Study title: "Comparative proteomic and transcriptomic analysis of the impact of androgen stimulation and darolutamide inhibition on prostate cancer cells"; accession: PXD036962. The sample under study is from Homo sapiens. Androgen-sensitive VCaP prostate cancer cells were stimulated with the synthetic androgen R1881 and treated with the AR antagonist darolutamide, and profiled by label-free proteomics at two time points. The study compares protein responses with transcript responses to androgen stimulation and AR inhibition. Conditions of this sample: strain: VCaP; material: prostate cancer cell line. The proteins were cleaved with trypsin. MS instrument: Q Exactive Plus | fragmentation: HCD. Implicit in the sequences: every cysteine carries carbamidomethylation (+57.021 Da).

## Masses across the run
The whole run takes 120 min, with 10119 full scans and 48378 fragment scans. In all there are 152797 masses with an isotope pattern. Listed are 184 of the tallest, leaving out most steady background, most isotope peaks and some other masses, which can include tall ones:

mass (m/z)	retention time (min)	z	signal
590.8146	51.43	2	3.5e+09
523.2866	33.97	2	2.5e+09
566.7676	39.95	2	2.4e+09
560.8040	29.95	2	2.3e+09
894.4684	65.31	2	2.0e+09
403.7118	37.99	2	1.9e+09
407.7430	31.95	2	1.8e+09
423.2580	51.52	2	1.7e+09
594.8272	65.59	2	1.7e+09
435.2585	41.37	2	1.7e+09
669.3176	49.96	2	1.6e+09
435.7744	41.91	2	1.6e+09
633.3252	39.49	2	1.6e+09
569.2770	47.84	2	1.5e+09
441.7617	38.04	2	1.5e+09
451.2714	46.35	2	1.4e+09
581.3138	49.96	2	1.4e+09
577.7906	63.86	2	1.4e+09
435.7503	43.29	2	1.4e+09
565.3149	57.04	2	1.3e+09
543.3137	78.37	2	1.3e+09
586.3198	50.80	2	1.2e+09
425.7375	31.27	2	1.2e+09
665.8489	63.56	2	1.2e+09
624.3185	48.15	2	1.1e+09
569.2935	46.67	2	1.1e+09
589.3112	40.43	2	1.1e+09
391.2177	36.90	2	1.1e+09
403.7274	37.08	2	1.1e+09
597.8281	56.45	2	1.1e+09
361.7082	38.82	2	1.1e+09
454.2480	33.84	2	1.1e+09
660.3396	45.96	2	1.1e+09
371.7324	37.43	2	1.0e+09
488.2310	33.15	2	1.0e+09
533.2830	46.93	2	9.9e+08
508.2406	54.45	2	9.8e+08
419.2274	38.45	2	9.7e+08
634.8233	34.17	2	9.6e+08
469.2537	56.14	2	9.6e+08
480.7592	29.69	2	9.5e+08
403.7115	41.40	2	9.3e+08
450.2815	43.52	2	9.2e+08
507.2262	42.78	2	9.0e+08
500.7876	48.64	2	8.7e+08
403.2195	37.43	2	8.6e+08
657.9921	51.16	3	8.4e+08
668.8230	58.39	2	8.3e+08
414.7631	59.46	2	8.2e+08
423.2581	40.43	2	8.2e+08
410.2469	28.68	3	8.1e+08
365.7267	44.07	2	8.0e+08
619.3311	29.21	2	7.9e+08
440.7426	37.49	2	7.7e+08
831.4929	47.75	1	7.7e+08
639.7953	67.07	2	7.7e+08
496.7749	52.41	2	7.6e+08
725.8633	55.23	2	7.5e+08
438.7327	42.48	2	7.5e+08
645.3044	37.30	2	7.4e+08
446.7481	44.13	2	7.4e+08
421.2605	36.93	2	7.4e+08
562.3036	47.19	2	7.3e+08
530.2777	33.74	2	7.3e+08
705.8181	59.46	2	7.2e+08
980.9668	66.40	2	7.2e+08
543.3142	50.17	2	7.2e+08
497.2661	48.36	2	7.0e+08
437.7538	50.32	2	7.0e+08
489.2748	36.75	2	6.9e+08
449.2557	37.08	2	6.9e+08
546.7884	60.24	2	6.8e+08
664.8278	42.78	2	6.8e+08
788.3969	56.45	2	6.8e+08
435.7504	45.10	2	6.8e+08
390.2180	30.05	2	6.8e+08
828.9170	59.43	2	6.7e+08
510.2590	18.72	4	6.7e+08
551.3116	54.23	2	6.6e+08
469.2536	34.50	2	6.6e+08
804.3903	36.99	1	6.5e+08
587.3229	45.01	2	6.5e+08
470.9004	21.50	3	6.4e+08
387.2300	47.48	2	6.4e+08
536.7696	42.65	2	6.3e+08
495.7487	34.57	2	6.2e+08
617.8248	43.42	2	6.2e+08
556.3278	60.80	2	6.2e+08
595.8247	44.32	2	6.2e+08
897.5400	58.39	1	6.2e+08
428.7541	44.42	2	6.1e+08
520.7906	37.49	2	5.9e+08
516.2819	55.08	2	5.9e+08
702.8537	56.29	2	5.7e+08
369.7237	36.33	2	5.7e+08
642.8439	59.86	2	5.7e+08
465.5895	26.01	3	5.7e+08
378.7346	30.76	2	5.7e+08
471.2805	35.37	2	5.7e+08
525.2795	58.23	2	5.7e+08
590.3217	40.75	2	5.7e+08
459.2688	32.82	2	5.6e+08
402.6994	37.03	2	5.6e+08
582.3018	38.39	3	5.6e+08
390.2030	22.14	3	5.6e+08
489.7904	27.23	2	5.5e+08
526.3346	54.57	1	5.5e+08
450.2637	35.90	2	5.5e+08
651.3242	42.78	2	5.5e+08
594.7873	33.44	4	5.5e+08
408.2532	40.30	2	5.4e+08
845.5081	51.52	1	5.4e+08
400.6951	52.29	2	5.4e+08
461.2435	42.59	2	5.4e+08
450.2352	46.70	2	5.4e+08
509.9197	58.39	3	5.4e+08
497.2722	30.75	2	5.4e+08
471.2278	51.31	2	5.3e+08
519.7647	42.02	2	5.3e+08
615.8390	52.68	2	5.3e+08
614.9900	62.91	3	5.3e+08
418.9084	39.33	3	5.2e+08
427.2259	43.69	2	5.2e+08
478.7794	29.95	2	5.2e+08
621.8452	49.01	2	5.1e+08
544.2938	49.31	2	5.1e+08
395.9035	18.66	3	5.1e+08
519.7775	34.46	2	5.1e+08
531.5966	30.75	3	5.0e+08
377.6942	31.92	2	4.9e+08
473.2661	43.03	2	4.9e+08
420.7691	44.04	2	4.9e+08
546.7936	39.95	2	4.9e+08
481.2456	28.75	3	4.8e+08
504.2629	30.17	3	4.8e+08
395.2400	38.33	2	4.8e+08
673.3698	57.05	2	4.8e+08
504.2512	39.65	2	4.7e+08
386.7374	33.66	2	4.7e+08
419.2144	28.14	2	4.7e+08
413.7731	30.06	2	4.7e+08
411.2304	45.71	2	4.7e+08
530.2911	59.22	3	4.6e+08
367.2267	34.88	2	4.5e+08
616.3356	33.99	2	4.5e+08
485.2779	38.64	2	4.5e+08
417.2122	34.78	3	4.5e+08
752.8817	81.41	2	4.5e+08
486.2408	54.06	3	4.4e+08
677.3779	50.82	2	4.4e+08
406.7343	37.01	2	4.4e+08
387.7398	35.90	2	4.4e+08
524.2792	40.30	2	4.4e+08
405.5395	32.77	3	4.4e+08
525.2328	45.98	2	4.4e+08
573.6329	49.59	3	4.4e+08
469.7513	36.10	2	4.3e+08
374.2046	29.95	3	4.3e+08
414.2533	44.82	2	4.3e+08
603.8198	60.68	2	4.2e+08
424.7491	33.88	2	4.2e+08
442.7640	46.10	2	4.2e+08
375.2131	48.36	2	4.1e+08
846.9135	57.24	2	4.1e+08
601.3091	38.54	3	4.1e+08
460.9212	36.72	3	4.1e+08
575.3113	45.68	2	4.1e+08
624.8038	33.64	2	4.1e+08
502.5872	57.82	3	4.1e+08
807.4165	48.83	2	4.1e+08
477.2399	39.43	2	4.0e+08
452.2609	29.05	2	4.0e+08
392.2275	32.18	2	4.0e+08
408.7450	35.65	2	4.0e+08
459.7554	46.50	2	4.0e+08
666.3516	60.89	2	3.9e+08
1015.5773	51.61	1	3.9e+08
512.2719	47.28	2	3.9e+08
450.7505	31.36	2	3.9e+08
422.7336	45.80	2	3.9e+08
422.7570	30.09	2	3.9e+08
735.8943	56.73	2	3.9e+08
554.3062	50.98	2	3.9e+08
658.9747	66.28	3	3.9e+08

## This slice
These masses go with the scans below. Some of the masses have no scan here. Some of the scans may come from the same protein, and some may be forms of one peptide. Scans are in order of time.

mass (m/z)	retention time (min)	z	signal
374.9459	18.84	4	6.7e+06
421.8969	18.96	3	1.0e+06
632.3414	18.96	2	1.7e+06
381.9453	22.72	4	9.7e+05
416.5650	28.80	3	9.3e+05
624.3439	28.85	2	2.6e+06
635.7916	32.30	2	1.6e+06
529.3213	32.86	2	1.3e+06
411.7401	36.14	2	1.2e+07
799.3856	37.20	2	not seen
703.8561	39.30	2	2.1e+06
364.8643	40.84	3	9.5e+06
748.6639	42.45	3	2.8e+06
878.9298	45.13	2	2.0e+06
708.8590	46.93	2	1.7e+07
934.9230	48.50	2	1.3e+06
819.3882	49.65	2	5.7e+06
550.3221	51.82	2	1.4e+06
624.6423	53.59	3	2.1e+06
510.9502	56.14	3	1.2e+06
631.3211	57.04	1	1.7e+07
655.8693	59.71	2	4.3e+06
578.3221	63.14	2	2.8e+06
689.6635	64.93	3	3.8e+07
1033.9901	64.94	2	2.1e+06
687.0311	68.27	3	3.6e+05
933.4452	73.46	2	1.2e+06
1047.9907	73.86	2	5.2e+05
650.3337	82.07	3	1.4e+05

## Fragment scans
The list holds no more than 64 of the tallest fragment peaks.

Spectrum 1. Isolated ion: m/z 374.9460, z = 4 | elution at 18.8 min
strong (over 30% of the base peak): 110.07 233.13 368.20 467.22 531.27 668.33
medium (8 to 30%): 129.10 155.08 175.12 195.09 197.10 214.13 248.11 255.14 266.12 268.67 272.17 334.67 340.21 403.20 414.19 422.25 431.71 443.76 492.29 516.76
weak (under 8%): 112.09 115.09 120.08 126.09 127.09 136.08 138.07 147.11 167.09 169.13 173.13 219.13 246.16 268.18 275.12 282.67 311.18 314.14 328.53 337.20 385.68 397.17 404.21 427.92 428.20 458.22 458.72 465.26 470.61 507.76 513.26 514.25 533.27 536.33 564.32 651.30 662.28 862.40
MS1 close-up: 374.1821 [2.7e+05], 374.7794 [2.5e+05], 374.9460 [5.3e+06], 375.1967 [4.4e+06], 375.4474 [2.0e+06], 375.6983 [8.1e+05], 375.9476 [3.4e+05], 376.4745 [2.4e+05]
Putative peptide: GRPGPVAGHHQMPR
Certainty: firm
Alternatives: none close
Source protein: Protein transport protein Sec31A (SEC31A, O94979)
Peak annotations: immonium H (110.07); immonium R-NH3 (112.09); int PG-CO (127.09); int PG (155.08); int GH-CO (167.09); y1 (175.12); int GH (195.09); b2-NH3 (197.10); b2 (214.13); b5++ (233.13); y2-NH3 (255.14); int HQ (266.12); y2 (272.17); int HH (275.12); b6++ (282.67); b3 (311.18); y5++ (334.67); a4 (340.21); b4 (368.20); int HQM (397.17); y6++ (403.20); y7++ (431.71); y8++ (467.22); y4-H2O (513.26); y9++ (516.76); y4 (531.27); a6 (536.33); b6 (564.32); y5-NH3 (651.30); y5 (668.33); y7 (862.40)

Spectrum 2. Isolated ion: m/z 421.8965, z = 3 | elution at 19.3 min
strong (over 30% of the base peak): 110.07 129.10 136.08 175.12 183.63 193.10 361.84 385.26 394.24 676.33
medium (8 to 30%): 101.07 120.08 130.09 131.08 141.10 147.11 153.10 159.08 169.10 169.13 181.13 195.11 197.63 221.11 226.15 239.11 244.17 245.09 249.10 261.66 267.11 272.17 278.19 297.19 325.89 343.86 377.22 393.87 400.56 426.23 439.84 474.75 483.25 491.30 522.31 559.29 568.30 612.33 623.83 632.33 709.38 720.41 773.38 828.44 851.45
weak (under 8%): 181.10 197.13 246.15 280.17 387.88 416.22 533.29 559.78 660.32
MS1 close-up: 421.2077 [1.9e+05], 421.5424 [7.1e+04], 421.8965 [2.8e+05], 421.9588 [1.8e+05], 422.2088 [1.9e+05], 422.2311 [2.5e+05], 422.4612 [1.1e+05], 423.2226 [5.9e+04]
Putative peptide: KAPPPPPTSM(+15.99)PK
Certainty: firm
Alternatives: none close
Source protein: Protein transport protein Sec16A (SEC16A, O15027)
Peak annotations: y1-H2O (129.10); y1-NH3 (130.09); y1 (147.11); b4++ (197.63); y2-H2O (226.15); y2 (244.17); b5++ (246.15); b3-NH3 (280.17); b3 (297.19); b4-NH3 (377.22); b4 (394.24); precursor-CH4SO+++ (400.56); precursor-NH3+++ (416.22); b5 (491.30); b11++ (559.29); y11-NH3++ (559.78); y6-CH4SO (612.33); y6 (676.33); y7-CH4SO (709.38); y7 (773.38)

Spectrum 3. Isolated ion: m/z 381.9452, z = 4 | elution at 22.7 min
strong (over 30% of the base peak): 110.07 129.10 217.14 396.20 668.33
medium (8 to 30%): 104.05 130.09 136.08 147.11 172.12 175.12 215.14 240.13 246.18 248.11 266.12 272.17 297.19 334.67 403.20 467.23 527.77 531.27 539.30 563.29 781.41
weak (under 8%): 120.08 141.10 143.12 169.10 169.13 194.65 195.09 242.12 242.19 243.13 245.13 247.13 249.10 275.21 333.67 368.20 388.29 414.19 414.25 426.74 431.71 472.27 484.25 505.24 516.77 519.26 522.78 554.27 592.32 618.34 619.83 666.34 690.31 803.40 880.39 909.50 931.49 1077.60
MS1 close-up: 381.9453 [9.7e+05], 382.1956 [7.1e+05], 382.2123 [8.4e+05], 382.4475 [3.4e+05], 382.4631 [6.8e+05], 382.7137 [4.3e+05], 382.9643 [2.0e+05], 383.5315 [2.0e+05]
Against scan 1, the neutral mass is about 28.00 Da heavier. Shared peaks include that scan's y1, y2, y4, y5, y5++, y6++, y7++ and y8++. Shifted by that mass, divided by the ion's charge: that scan's b2 to 242.12, b4 to 396.20, b5++ to 247.13, b6 to 592.32.
Putative peptide: (+27.99)-GRPGPVAGHHQMPR
Certainty: fair
Alternatives: none close
Source protein: Protein transport protein Sec31A (SEC31A, O94979), if the peptide is right
Peak annotations: immonium M (104.05); immonium H (110.07); y1 (175.12); b2 (242.12); b5++ (247.13); int AGH (266.12); y2 (272.17); y5++ (334.67); a4 (368.20); b4 (396.20); y6++ (403.20); y7++ (431.71); y8++ (467.23); y4 (531.27); b6 (592.32); y5 (668.33)

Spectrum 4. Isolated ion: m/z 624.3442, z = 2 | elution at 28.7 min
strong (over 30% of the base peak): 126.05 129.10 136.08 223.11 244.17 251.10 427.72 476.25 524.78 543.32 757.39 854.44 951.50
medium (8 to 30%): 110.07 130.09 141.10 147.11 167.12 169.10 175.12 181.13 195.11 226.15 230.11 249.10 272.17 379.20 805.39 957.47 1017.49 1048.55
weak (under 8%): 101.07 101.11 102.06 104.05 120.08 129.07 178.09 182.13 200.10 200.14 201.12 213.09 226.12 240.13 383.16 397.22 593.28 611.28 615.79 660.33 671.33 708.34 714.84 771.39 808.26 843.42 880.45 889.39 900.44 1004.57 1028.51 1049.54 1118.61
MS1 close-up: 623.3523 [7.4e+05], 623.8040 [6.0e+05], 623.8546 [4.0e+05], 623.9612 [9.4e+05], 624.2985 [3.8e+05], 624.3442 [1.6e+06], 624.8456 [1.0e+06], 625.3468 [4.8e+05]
Against scan 2, this peptide measures about 15.99 Da lighter. Shared peaks include scan 2's y1 and y2. Shifted by that mass: that scan's y6 to 660.33, y7 to 757.39.
Putative peptide: KAPPPPPTSMPK
Certainty: firm
Alternatives: none close
Source protein: Protein transport protein Sec16A (SEC16A, O15027)
Peak annotations: a1 (101.11); immonium M (104.05); y1-H2O (129.10); y1-NH3 (130.09); int AP-CO (141.10); y1 (147.11); int PP-CO (167.12); int AP (169.10); b2-H2O (182.13); int PP (195.11); b2 (200.14); y2-H2O (226.15); y2 (244.17); y7++ (379.20); y8++ (427.72); y9++ (476.25); y10++ (524.78); int PPPTSM (611.28); y6 (660.33); y7 (757.39); y8 (854.44); y9 (951.50); y10 (1048.55)

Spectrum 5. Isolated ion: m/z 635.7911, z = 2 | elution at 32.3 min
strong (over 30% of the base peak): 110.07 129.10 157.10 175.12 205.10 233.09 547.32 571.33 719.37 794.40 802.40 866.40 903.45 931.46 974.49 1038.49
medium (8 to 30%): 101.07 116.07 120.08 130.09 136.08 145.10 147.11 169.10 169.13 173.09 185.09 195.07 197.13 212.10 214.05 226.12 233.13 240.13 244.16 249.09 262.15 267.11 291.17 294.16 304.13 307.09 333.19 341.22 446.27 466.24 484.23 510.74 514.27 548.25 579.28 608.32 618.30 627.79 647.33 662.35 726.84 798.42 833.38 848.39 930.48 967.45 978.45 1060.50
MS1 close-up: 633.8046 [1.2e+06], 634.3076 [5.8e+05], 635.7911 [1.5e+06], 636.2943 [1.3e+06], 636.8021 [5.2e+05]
Putative peptide: TMATM(+15.99)GDTLASR
Certainty: firm
Alternatives: none close
Source protein: Protein transport protein Sec16A (SEC16A, O15027)
Peak annotations: y1 (175.12); a2 (205.10); b2 (233.09); y2 (262.15); b3 (304.13); y3 (333.19); y4 (446.27); y9++ (484.23); y10-H2O++ (510.74); y5 (547.32); y6 (662.35); y7 (719.37); y8-CH4SO (802.40); y8-H2O (848.39); y8 (866.40); y9-CH4SO (903.45); y9 (967.45); y10-CH4SO (974.49); y10 (1038.49)

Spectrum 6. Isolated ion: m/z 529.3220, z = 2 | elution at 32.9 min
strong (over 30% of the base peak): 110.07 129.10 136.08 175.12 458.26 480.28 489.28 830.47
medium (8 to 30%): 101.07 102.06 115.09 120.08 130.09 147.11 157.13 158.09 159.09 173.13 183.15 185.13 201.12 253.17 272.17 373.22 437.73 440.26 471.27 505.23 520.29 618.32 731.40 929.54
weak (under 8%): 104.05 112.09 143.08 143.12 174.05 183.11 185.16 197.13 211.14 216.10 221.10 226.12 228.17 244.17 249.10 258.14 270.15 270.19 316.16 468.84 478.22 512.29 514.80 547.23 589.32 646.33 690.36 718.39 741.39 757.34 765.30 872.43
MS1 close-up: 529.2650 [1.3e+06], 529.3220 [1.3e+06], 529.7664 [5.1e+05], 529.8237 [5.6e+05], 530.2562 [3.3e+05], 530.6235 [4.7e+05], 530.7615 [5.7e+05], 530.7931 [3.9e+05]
Putative peptide: KVVILSQDR
Certainty: firm
Alternatives: none close
Source protein: Uridine-cytidine kinase 1 (UCK1, Q9HA47)
Peak annotations: immonium Q (101.07); immonium R-NH3 (112.09); y1-NH3 (158.09); y1 (175.12); b2-NH3 (211.14); b2 (228.17); y4 (505.23); y5 (618.32); y6 (731.40); y7 (830.47); y8 (929.54)

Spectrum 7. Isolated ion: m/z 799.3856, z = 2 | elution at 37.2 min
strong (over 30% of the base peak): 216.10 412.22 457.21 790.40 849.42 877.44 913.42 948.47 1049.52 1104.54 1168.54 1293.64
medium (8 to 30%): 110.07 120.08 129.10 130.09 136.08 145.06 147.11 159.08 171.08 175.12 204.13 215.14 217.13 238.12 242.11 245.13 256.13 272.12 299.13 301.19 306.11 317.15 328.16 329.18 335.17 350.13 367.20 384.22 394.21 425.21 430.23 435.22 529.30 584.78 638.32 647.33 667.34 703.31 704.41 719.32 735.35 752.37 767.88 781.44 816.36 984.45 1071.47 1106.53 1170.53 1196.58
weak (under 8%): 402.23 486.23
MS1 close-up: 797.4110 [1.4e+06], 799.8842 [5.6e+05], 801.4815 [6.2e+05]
Putative peptide: SGALTPSAPPGPEM(+15.99)NR
Certainty: firm
Alternatives: none close
Source protein: Protein transport protein Sec16A (SEC16A, O15027)
Peak annotations: b2 (145.06); y1 (175.12); b3 (216.10); int PSA-H2O (238.12); int PSA (256.13); a4 (301.19); b4 (329.18); a5 (402.23); b5-H2O (412.22); y8-CH4SO++ (425.21); b5 (430.23); y8++ (457.21); y11++ (584.78); b8-H2O (667.34); y6 (719.32); y7-CH4SO (752.37); y7 (816.36); y8-CH4SO (849.42); y8 (913.42); y9 (984.45); y11-CH4SO (1104.54); y11 (1168.54)

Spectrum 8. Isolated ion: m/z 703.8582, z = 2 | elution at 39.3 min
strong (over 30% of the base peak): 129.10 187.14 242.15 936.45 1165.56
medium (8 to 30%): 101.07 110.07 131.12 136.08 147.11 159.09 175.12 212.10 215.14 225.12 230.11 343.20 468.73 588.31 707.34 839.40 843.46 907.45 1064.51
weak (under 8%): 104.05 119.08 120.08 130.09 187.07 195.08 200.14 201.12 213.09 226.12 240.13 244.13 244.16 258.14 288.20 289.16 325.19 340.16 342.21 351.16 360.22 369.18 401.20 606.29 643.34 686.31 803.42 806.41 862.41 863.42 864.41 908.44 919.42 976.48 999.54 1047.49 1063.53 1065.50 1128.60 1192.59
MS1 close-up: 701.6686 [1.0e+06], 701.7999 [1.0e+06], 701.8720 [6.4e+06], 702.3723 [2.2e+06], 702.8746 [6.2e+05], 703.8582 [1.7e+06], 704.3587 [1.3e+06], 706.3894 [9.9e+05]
Putative peptide: TIEGVTVTSQM(+15.99)PK
Certainty: good
Alternatives: none close
Source protein: AP-3 complex subunit mu-2 (AP3M2, P53677)
Peak annotations: immonium Q (101.07); immonium M (104.05); y1-H2O (129.10); y1-NH3 (130.09); y1 (147.11); a2 (187.14); b2 (215.14); int GVT-H2O (240.13); y2 (244.16); int GVT (258.14); b4 (401.20); y5 (606.29); y6-CH4SO (643.34); y6 (707.34); y7 (806.41); y8-CH4SO (843.46); y8 (907.45); y10 (1063.53); y11 (1192.59)

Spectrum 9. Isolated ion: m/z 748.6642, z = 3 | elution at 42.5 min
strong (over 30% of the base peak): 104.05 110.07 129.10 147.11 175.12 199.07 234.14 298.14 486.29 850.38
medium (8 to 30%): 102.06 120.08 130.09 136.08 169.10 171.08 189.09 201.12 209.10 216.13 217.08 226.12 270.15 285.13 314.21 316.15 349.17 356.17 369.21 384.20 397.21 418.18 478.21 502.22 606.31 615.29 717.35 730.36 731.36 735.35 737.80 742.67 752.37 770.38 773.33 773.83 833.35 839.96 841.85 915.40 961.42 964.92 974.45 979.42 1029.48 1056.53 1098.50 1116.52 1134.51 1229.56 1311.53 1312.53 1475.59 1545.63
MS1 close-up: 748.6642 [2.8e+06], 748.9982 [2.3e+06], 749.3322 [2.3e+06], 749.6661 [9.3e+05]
Putative peptide: ESVVFHAYGGSMEDEKEDSK
Certainty: firm
Alternatives: none close
Source protein: Serine/threonine-protein kinase RIO3 (RIOK3, O14730)
Peak annotations: a1 (102.06); immonium M (104.05); immonium H (110.07); immonium F (120.08); y1-H2O (129.10); y1-NH3 (130.09); immonium Y (136.08); y1 (147.11); a2 (189.09); b2-H2O (199.07); int HA (209.10); y2-H2O (216.13); b2 (217.08); y2 (234.14); int FH (285.13); b3-H2O (298.14); b3 (316.15); y3 (349.17); int FHA (356.17); int VFH (384.20); b4-H2O (397.21); y4 (478.21); y5 (606.31); y6 (735.35); y13++ (737.80); precursor-H2O+++ (742.67); b7-H2O (752.37); b7 (770.38); y14++ (773.33); y14++ isotope (773.83); y7-NH3 (833.35); y15++ (841.85); y7 (850.38); y16++ (915.40); y8-H2O (961.42); y17++ (964.92); y8 (979.42); b10-H2O (1029.48); b11-H2O (1116.52); b11 (1134.51); y12 (1311.53); y12 isotope (1312.53); y14 (1545.63)

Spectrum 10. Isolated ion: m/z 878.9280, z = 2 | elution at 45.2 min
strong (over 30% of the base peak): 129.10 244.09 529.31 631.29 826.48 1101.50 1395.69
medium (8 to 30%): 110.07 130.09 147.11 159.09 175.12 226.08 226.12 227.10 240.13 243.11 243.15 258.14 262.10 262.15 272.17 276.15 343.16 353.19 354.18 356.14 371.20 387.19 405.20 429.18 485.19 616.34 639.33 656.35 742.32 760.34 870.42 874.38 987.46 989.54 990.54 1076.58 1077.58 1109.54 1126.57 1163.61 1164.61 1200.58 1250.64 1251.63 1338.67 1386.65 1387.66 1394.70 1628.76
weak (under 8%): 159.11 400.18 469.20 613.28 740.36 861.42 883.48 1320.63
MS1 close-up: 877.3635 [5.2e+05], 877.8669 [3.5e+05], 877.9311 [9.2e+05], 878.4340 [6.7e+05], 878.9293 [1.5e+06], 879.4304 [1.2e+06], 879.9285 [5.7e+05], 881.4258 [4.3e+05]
Putative peptide: KNQWVNLNEPEEEK
Certainty: firm
Alternatives: none close
Source protein: Protein transport protein Sec16A (SEC16A, O15027)
Peak annotations: y1-H2O (129.10); y1-NH3 (130.09); y1 (147.11); immonium W (159.09); int NE-H2O (226.08); b2-NH3 (226.12); int EP (227.10); int NQ (243.11); b2 (243.15); int NE (244.09); y2-H2O (258.14); y2 (276.15); b3-H2O (353.19); b3-NH3 (354.18); int EPE (356.14); b3 (371.20); y3-H2O (387.19); y3 (405.20); y7-NH3++ (429.18); int EPEE (485.19); y5-H2O (613.28); y5 (631.29); b5-NH3 (639.33); b5 (656.35); y6-H2O (742.32); y6 (760.34); precursor-NH3++ (870.42); y7 (874.38); b7 (883.48); y8 (987.46); y9 (1101.50); b9-NH3 (1109.54); b9 (1126.57); y10 (1200.58); y11 (1386.65); y11 isotope (1387.66); y13 (1628.76)

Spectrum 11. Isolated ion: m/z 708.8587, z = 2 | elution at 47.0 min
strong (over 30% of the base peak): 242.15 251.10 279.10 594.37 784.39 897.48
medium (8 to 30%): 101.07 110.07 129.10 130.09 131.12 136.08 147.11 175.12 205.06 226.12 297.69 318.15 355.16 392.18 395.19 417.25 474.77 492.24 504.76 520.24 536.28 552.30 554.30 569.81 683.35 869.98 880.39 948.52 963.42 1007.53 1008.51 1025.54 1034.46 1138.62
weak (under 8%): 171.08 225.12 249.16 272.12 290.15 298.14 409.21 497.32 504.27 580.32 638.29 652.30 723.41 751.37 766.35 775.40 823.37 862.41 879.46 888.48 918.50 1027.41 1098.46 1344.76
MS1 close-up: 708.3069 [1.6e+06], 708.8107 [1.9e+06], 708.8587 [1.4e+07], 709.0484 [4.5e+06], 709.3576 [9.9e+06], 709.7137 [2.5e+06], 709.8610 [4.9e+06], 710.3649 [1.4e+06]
Putative peptide: DYLQLTEHGNVK
Certainty: firm
Alternatives: none close
Source protein: PGAP2-interacting protein (CWH43, Q9H720)
Peak annotations: immonium Q (101.07); immonium H (110.07); y1-H2O (129.10); y1-NH3 (130.09); immonium Y (136.08); y1 (147.11); int LQ (242.15); a2 (251.10); b2 (279.10); b3 (392.18); y4 (417.25); a4 (492.24); y9-H2O++ (504.27); y9-NH3++ (504.76); b4 (520.24); y5 (554.30); y10++ (569.81); y6 (683.35); y7 (784.39); y8 (897.48); y9-H2O (1007.53); y9-NH3 (1008.51); y9 (1025.54); y10 (1138.62)

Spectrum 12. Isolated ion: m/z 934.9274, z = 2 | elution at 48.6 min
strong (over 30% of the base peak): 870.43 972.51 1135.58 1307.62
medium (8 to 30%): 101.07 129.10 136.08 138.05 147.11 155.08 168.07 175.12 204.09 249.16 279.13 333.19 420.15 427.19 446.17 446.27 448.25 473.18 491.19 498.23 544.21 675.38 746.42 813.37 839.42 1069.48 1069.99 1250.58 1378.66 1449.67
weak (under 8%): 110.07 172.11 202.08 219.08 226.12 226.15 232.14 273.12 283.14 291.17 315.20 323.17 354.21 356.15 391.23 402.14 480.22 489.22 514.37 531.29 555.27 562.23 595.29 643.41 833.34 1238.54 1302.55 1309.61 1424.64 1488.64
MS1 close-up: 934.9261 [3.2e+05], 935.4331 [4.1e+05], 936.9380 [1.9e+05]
Putative peptide: SGGAM(+15.99)AAGDYPEASAALTGR
Certainty: firm
Alternatives: none close
Source protein: Frizzled-5 (FZD5, Q13467)
Peak annotations: immonium Y (136.08); y1 (175.12); b3 (202.08); int AM(+15.99) (219.08); y2 (232.14); b4 (273.12); y3 (333.19); b5-CH4SO (356.15); b5-H2O (402.14); b5 (420.15); b6-CH4SO (427.19); y4 (446.27); b6-H2O (473.18); b6 (491.19); b7-CH4SO (498.23); b7-H2O (544.21); b7 (562.23); y7 (675.38); y8 (746.42); b10-CH4SO (833.34); y10 (972.51); y11 (1135.58); y13 (1307.62); y14 (1378.66)

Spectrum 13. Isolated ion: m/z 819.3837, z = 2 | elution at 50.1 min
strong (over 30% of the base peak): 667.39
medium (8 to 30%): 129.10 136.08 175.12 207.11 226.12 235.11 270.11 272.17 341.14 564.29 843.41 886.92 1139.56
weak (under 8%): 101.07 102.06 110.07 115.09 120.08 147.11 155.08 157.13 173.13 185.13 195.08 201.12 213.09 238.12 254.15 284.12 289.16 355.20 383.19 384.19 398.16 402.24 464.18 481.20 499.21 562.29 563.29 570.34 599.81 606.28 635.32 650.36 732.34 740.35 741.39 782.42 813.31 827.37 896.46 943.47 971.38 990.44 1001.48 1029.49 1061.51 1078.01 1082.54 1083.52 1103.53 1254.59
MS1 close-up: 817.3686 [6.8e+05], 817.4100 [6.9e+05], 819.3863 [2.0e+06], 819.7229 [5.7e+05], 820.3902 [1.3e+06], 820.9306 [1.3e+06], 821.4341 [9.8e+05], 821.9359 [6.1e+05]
Putative peptide: TGPQN(+0.98)GWNDPPALNR
Certainty: firm
Alternatives: none close
Source protein: Protein transport protein Sec31A (SEC31A, O94979)
Peak annotations: immonium Q (101.07); int GP (155.08); int AL-CO (157.13); y1 (175.12); int AL (185.13); int DP (213.09); int PQ (226.12); b3-H2O (238.12); y2 (289.16); int PQN(+0.98) (341.14); b4 (384.19); int GPQN(+0.98) (398.16); y3 (402.24); b5-H2O (481.20); b5 (499.21); y5 (570.34); y6-NH3 (650.36); y6 (667.39); y13++ (740.35); y7 (782.42); y8 (896.46); b9 (971.38); y9 (1082.54); y10 (1139.56); y11 (1254.59)

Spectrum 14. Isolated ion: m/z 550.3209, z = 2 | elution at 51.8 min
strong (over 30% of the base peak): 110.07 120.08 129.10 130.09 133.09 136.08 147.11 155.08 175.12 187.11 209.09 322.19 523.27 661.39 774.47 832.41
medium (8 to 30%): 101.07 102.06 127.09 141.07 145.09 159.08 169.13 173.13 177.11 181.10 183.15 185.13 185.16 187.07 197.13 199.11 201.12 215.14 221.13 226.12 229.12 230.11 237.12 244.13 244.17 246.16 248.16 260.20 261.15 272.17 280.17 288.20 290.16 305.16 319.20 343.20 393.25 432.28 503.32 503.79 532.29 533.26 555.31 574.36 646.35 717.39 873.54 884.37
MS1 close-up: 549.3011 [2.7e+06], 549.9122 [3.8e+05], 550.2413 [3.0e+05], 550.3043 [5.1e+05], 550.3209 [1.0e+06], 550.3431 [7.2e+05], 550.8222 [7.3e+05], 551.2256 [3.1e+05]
Putative peptide: EPVLSAAIATK
Certainty: firm
Alternatives: none close
Source protein: Choline/ethanolamine kinase (CHKB, Q9Y259)
Peak annotations: a1 (102.06); y1-H2O (129.10); y1-NH3 (130.09); y1 (147.11); a2 (199.11); b2-H2O (209.09); int SAA (230.11); y2 (248.16); y3 (319.20); int LSAA (343.20); y4 (432.28); y5 (503.32); y6 (574.36); y7 (661.39); y8 (774.47); y9 (873.54)

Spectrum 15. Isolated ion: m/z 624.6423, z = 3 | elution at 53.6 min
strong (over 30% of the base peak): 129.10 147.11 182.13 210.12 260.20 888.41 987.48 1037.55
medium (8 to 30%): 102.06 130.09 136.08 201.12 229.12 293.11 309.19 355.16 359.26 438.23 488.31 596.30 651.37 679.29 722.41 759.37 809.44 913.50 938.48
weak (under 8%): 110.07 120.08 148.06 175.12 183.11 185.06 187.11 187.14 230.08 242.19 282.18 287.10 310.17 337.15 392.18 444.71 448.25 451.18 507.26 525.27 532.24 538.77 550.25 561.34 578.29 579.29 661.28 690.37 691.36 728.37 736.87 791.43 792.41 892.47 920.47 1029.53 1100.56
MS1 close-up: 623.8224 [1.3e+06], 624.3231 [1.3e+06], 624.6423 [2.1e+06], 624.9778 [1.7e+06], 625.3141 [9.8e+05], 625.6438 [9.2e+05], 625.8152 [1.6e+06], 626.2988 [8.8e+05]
Putative peptide: DNGLNTLDHTTEISVSR
Certainty: good
Alternatives: none close
Source protein: Dystrobrevin beta (DTNB, O60941)
Peak annotations: immonium E (102.06); immonium H (110.07); y1 (175.12); b2 (230.08); b3 (287.10); y4 (448.25); b10-H2O++ (532.24); y5 (561.34); y6 (690.37); y13++ (736.87); y7 (791.43); y8 (892.47); y9 (1029.53)

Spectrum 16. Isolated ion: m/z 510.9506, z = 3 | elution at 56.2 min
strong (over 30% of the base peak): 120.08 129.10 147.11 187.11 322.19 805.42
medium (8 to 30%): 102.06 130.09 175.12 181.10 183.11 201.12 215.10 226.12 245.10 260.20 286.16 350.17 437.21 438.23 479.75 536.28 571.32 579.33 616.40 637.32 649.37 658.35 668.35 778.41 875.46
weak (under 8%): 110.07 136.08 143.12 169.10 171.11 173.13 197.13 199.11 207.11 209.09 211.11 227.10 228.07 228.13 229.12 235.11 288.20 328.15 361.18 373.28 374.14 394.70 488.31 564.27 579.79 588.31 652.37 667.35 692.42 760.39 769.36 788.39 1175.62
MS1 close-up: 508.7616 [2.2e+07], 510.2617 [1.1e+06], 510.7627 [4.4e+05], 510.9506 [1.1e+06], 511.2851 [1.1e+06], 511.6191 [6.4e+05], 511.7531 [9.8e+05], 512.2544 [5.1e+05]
Putative peptide: LNKDN(+0.98)DTLKDLLK
Certainty: good
Alternatives: none close
Source protein: Golgi reassembly-stacking protein 2 (GORASP2, Q9H8Y8)
Peak annotations: y1-H2O (129.10); y1-NH3 (130.09); y1 (147.11); b2-NH3 (211.11); b2 (228.13); y2 (260.20); y3 (373.28); y4 (488.31); b10++ (579.79); y10++ (588.31); y5 (616.40); y11++ (652.37); y10 (1175.62)

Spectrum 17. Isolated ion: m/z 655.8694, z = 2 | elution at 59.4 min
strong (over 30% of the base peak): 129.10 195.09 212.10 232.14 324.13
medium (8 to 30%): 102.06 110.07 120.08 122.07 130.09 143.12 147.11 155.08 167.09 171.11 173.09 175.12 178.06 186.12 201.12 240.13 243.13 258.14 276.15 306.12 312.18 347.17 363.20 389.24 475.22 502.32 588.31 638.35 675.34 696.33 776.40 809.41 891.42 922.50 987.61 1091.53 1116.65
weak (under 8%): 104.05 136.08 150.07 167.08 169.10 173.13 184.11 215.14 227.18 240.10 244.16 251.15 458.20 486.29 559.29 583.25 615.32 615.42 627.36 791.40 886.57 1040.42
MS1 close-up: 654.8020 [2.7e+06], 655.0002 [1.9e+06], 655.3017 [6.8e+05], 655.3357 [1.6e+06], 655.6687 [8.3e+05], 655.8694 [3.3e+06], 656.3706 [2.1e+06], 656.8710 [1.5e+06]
Putative peptide: GHETSALLILEK
Certainty: firm
Alternatives: none close
Source protein: Serine/threonine-protein phosphatase 6 regulatory ankyrin repeat subunit A (ANKRD28, O15084)
Peak annotations: immonium E (102.06); immonium H (110.07); y1-H2O (129.10); y1-NH3 (130.09); y1 (147.11); a2 (167.09); b2 (195.09); int LE-CO (215.14); int LL (227.18); int LE (243.13); y2-H2O (258.14); y2 (276.15); b3-H2O (306.12); b3 (324.13); y3 (389.24); y4 (502.32); b6 (583.25); y11++ (627.36); b7 (696.33); b8-H2O (791.40); b8 (809.41); y8 (886.57); b9 (922.50); y9 (987.61); y10 (1116.65)

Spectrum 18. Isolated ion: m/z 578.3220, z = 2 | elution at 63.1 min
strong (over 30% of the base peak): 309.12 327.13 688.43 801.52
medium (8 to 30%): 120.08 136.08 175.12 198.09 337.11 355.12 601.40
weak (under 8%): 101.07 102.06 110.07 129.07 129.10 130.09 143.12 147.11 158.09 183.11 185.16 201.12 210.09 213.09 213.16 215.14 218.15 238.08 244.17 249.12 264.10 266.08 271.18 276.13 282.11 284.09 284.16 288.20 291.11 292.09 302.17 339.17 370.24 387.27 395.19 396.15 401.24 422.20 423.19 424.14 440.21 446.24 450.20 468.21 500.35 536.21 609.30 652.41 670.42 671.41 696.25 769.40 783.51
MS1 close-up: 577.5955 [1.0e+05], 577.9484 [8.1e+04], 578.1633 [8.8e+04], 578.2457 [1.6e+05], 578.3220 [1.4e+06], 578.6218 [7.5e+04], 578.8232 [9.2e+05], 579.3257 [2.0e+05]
Putative peptide: ED(-18.01)GAISTIVLR
Certainty: fair
Alternatives: E(-18.01)DGAISTIVLR - speculative
Positional isomers that this scan does not fully resolve.
Source protein: T-complex protein 1 subunit theta (CCT8, P50990)
Peak annotations (top candidate): int GA-CO (101.07); a1 (102.06); int GA (129.07); y1-NH3 (158.09); y1 (175.12); int IS-H2O (183.11); int IV-CO (185.16); int IS (201.12); int IV (213.16); int TI (215.14); b3-H2O (266.08); y2-NH3 (271.18); b3 (284.09); int IST-H2O (284.16); y2 (288.20); int IST (302.17); a4 (327.13); b4-H2O (337.11); int D(-18.01)GAI (339.17); b4 (355.12); y3-NH3 (370.24); y3 (387.27); int STIV (401.24); a5 (440.21); b5-H2O (450.20); b5 (468.21); y4 (500.35); y5 (601.40); y6-H2O (670.42); y6-NH3 (671.41); y6 (688.43); y7-H2O (783.51); y7 (801.52)

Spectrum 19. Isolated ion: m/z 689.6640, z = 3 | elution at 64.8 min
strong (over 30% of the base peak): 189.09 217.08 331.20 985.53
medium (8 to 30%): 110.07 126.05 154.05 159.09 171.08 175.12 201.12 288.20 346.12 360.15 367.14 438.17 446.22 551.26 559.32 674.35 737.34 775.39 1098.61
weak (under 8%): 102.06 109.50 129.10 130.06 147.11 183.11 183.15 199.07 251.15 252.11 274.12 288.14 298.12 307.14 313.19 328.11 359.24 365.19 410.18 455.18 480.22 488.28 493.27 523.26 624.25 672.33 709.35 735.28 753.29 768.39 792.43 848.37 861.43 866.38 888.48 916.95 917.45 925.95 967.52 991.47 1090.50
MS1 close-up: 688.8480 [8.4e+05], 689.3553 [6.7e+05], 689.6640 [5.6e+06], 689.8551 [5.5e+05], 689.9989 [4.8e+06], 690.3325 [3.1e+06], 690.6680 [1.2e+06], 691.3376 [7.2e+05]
Putative peptide: SEEWADNHLPLTDAELAR
Certainty: firm
Alternatives: none close
Source protein: Perilipin-3 (PLIN3, O60664)
Peak annotations: immonium E (102.06); immonium H (110.07); immonium W (159.09); y1 (175.12); a2 (189.09); b2-H2O (199.07); b2 (217.08); int HL (251.15); int NH (252.11); b3-H2O (328.11); b3 (346.12); y3 (359.24); int NHL (365.19); int DNH (367.14); int ADNH (438.17); int DNHL (480.22); y4 (488.28); y9++ (493.27); y5 (559.32); y6 (674.35); y14++ (768.39); y7 (775.39); y15++ (861.43); y8 (888.48); y16-H2O++ (916.95); y16-NH3++ (917.45); y16++ (925.95); y9-H2O (967.52); y9 (985.53); y10 (1098.61)

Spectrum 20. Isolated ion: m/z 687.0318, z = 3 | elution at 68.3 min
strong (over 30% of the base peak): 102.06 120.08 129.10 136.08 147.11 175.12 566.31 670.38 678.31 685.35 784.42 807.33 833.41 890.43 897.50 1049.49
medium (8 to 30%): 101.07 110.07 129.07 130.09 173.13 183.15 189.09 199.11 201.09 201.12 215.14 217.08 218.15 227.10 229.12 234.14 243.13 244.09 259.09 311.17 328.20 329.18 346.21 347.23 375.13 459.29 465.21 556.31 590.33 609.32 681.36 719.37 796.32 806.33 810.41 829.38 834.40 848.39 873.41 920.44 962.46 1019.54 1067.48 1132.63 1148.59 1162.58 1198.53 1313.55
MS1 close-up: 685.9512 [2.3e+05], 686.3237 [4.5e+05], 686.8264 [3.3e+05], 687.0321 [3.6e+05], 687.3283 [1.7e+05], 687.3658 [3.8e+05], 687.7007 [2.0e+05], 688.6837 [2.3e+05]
Putative peptide: KAQEVEVLLSENEMLQAK
Certainty: firm
Alternatives: none close
Source protein: GRIP1-associated protein 1 (GRIPAP1, Q4V328)
Peak annotations: immonium Q (101.07); immonium E (102.06); y1-H2O (129.10); y1-NH3 (130.09); y1 (147.11); y2-NH3 (201.12); y2 (218.15); b3-NH3 (311.17); b3 (328.20); y3-NH3 (329.18); y3 (346.21); int NEM (375.13); y4 (459.29); b5 (556.31); y5 (590.33); b6 (685.35); y6 (719.37); b7 (784.42); y7 (833.41); b8 (897.50); y8 (962.46); y9 (1049.49); y10 (1162.58)

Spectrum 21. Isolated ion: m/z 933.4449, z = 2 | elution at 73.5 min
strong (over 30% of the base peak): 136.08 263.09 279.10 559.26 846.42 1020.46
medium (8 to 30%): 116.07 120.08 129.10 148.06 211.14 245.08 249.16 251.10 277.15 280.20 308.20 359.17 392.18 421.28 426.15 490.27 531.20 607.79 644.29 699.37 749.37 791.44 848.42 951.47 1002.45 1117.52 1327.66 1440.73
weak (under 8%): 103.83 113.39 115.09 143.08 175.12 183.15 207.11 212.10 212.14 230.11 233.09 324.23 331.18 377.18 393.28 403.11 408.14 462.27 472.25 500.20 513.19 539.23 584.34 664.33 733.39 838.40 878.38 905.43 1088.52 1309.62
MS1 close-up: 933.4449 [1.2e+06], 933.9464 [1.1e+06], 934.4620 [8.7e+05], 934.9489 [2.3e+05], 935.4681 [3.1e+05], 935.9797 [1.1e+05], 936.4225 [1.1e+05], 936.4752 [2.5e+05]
Putative peptide: AASFLKDDGDPPLLYDE
Certainty: firm
Alternatives: none close
Source protein: Serine/threonine-protein kinase RIO3 (RIOK3, O14730)
Peak annotations: a2 (115.09); immonium F (120.08); immonium Y (136.08); b2 (143.08); y1 (148.06); int PL-CO (183.15); int PL (211.14); b3-H2O (212.10); b3 (230.11); y2-H2O (245.08); int LY-CO (249.16); int YD-CO (251.10); y2 (263.09); int LY (277.15); int YD (279.10); int PPL (308.20); int PLL (324.23); b4-H2O (359.17); b4 (377.18); int LYD (392.18); int DDGD (403.11); y3-H2O (408.14); int PPLL (421.28); y3 (426.15); a5 (462.27); b5-H2O (472.25); b5 (490.27); y4 (539.23); b11++ (559.26); int PPLLY (584.34); b12++ (607.79); b13++ (664.33); int PPLLYD (699.37); b7 (733.39); y6 (749.37); y7 (846.42); b8 (848.42); b9 (905.43); b10-H2O (1002.45); b10 (1020.46); b11 (1117.52); b13 (1327.66); b14 (1440.73)

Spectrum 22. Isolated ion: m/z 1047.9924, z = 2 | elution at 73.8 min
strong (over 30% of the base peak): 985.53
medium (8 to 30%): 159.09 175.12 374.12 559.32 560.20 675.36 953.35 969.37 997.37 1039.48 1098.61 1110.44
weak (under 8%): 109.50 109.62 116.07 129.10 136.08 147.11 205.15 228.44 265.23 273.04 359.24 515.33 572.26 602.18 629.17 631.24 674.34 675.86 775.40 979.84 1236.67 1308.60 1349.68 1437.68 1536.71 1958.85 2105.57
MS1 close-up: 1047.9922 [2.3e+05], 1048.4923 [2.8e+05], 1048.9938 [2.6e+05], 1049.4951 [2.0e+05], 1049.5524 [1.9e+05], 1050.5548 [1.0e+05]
Relative to scan 19, the neutral mass is about 28.00 Da heavier. Recurring here: scan 19's y1, y3, y5, y6, y7, y9 and y10. Shifted by that mass: that scan's b3 to 374.12.
Putative peptide: (+27.99)-SEEWADNHLPLTDAELAR
Certainty: good
Alternatives: none close
Source protein: Perilipin-3 (PLIN3, O60664)
Peak annotations: immonium W (159.09); y1 (175.12); y3 (359.24); b3 (374.12); y5 (559.32); b4 (560.20); b5 (631.24); y6 (674.34); y12++ (675.36); y7 (775.40); a8 (969.37); y9 (985.53); b8 (997.37); precursor-NH3++ (1039.48); y10 (1098.61); b9 (1110.44)

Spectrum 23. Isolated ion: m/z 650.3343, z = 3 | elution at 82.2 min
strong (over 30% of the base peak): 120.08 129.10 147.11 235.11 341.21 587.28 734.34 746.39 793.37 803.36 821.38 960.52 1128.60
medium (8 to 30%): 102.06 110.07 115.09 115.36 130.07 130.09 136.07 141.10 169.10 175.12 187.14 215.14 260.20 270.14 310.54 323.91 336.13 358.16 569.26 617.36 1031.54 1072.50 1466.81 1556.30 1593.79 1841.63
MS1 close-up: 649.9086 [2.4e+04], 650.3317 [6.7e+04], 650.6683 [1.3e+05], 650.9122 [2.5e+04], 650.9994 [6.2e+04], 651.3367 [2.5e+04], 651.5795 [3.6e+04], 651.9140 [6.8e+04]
Putative peptide: DRDVTFSPATIEN(+0.98)ELIK
Certainty: good
Alternatives: none close
Source protein: Mesencephalic astrocyte-derived neurotrophic factor (MANF, P55145)
Peak annotations: immonium E (102.06); immonium F (120.08); y1-H2O (129.10); y1-NH3 (130.09); int PA-CO (141.10); y1 (147.11); int PA (169.10); y3++ (187.14); int TI (215.14); b4-NH3++ (235.11); y2 (260.20); int PAT (270.14); int IEN(+0.98) (358.16); b5 (587.28); y5 (617.36); b6 (734.34); y6 (746.39); b7-H2O (803.36); b7 (821.38); y8 (960.52); y9 (1031.54); b10-H2O (1072.50); y10 (1128.60)

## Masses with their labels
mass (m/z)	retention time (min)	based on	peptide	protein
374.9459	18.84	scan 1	GRPGPVAGHHQMPR	SEC31A
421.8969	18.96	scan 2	KAPPPPPTSM(+15.99)PK	SEC16A
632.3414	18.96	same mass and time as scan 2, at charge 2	KAPPPPPTSM(+15.99)PK	SEC16A
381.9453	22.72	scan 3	(+27.99)-GRPGPVAGHHQMPR (uncertain)	SEC31A, if the peptide is right
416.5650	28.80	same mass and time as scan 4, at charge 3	KAPPPPPTSMPK	SEC16A
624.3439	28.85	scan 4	KAPPPPPTSMPK	SEC16A
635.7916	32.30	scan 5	TMATM(+15.99)GDTLASR	SEC16A
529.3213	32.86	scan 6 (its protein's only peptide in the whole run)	KVVILSQDR	UCK1 (rests on one peptide)
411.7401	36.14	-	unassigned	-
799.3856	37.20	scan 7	SGALTPSAPPGPEM(+15.99)NR	SEC16A
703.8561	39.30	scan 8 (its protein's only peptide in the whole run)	TIEGVTVTSQM(+15.99)PK	AP3M2 (rests on one peptide)
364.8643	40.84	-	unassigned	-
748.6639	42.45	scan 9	ESVVFHAYGGSMEDEKEDSK	RIOK3
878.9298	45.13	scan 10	KNQWVNLNEPEEEK	SEC16A
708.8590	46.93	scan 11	DYLQLTEHGNVK	CWH43
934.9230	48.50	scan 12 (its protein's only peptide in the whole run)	SGGAM(+15.99)AAGDYPEASAALTGR	FZD5 (rests on one peptide)
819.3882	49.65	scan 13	TGPQN(+0.98)GWNDPPALNR	SEC31A
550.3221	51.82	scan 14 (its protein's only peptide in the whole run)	EPVLSAAIATK	CHKB (rests on one peptide)
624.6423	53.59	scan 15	DNGLNTLDHTTEISVSR	DTNB
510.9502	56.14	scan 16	LNKDN(+0.98)DTLKDLLK	GORASP2
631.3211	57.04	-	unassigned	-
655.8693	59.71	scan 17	GHETSALLILEK	ANKRD28
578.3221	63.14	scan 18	ED(-18.01)GAISTIVLR (site uncertain)	CCT8
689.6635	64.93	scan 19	SEEWADNHLPLTDAELAR	PLIN3
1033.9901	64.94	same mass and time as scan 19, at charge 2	SEEWADNHLPLTDAELAR	PLIN3
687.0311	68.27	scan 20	KAQEVEVLLSENEMLQAK	GRIPAP1
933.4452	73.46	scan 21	AASFLKDDGDPPLLYDE	RIOK3
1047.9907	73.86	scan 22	(+27.99)-SEEWADNHLPLTDAELAR	PLIN3
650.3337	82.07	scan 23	DRDVTFSPATIEN(+0.98)ELIK	MANF

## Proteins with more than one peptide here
- Scans 1 and 13: 2 peptides of Protein transport protein Sec31A (SEC31A, O94979). These scans cover residues 812-825 and 989-1003 of its 1220 residues. Scan 3 may belong here too.
- Scans 2, 4, 5, 7 and 10: 4 peptides of Protein transport protein Sec16A (SEC16A, O15027). These scans cover residues 125-140, 1722-1733 and 2137-2162 of its 2357 residues.
- Scans 9 and 21: 2 peptides of Serine/threonine-protein kinase RIO3 (RIOK3, O14730). These scans cover residues 262-281 and 503-519 of its 519 residues.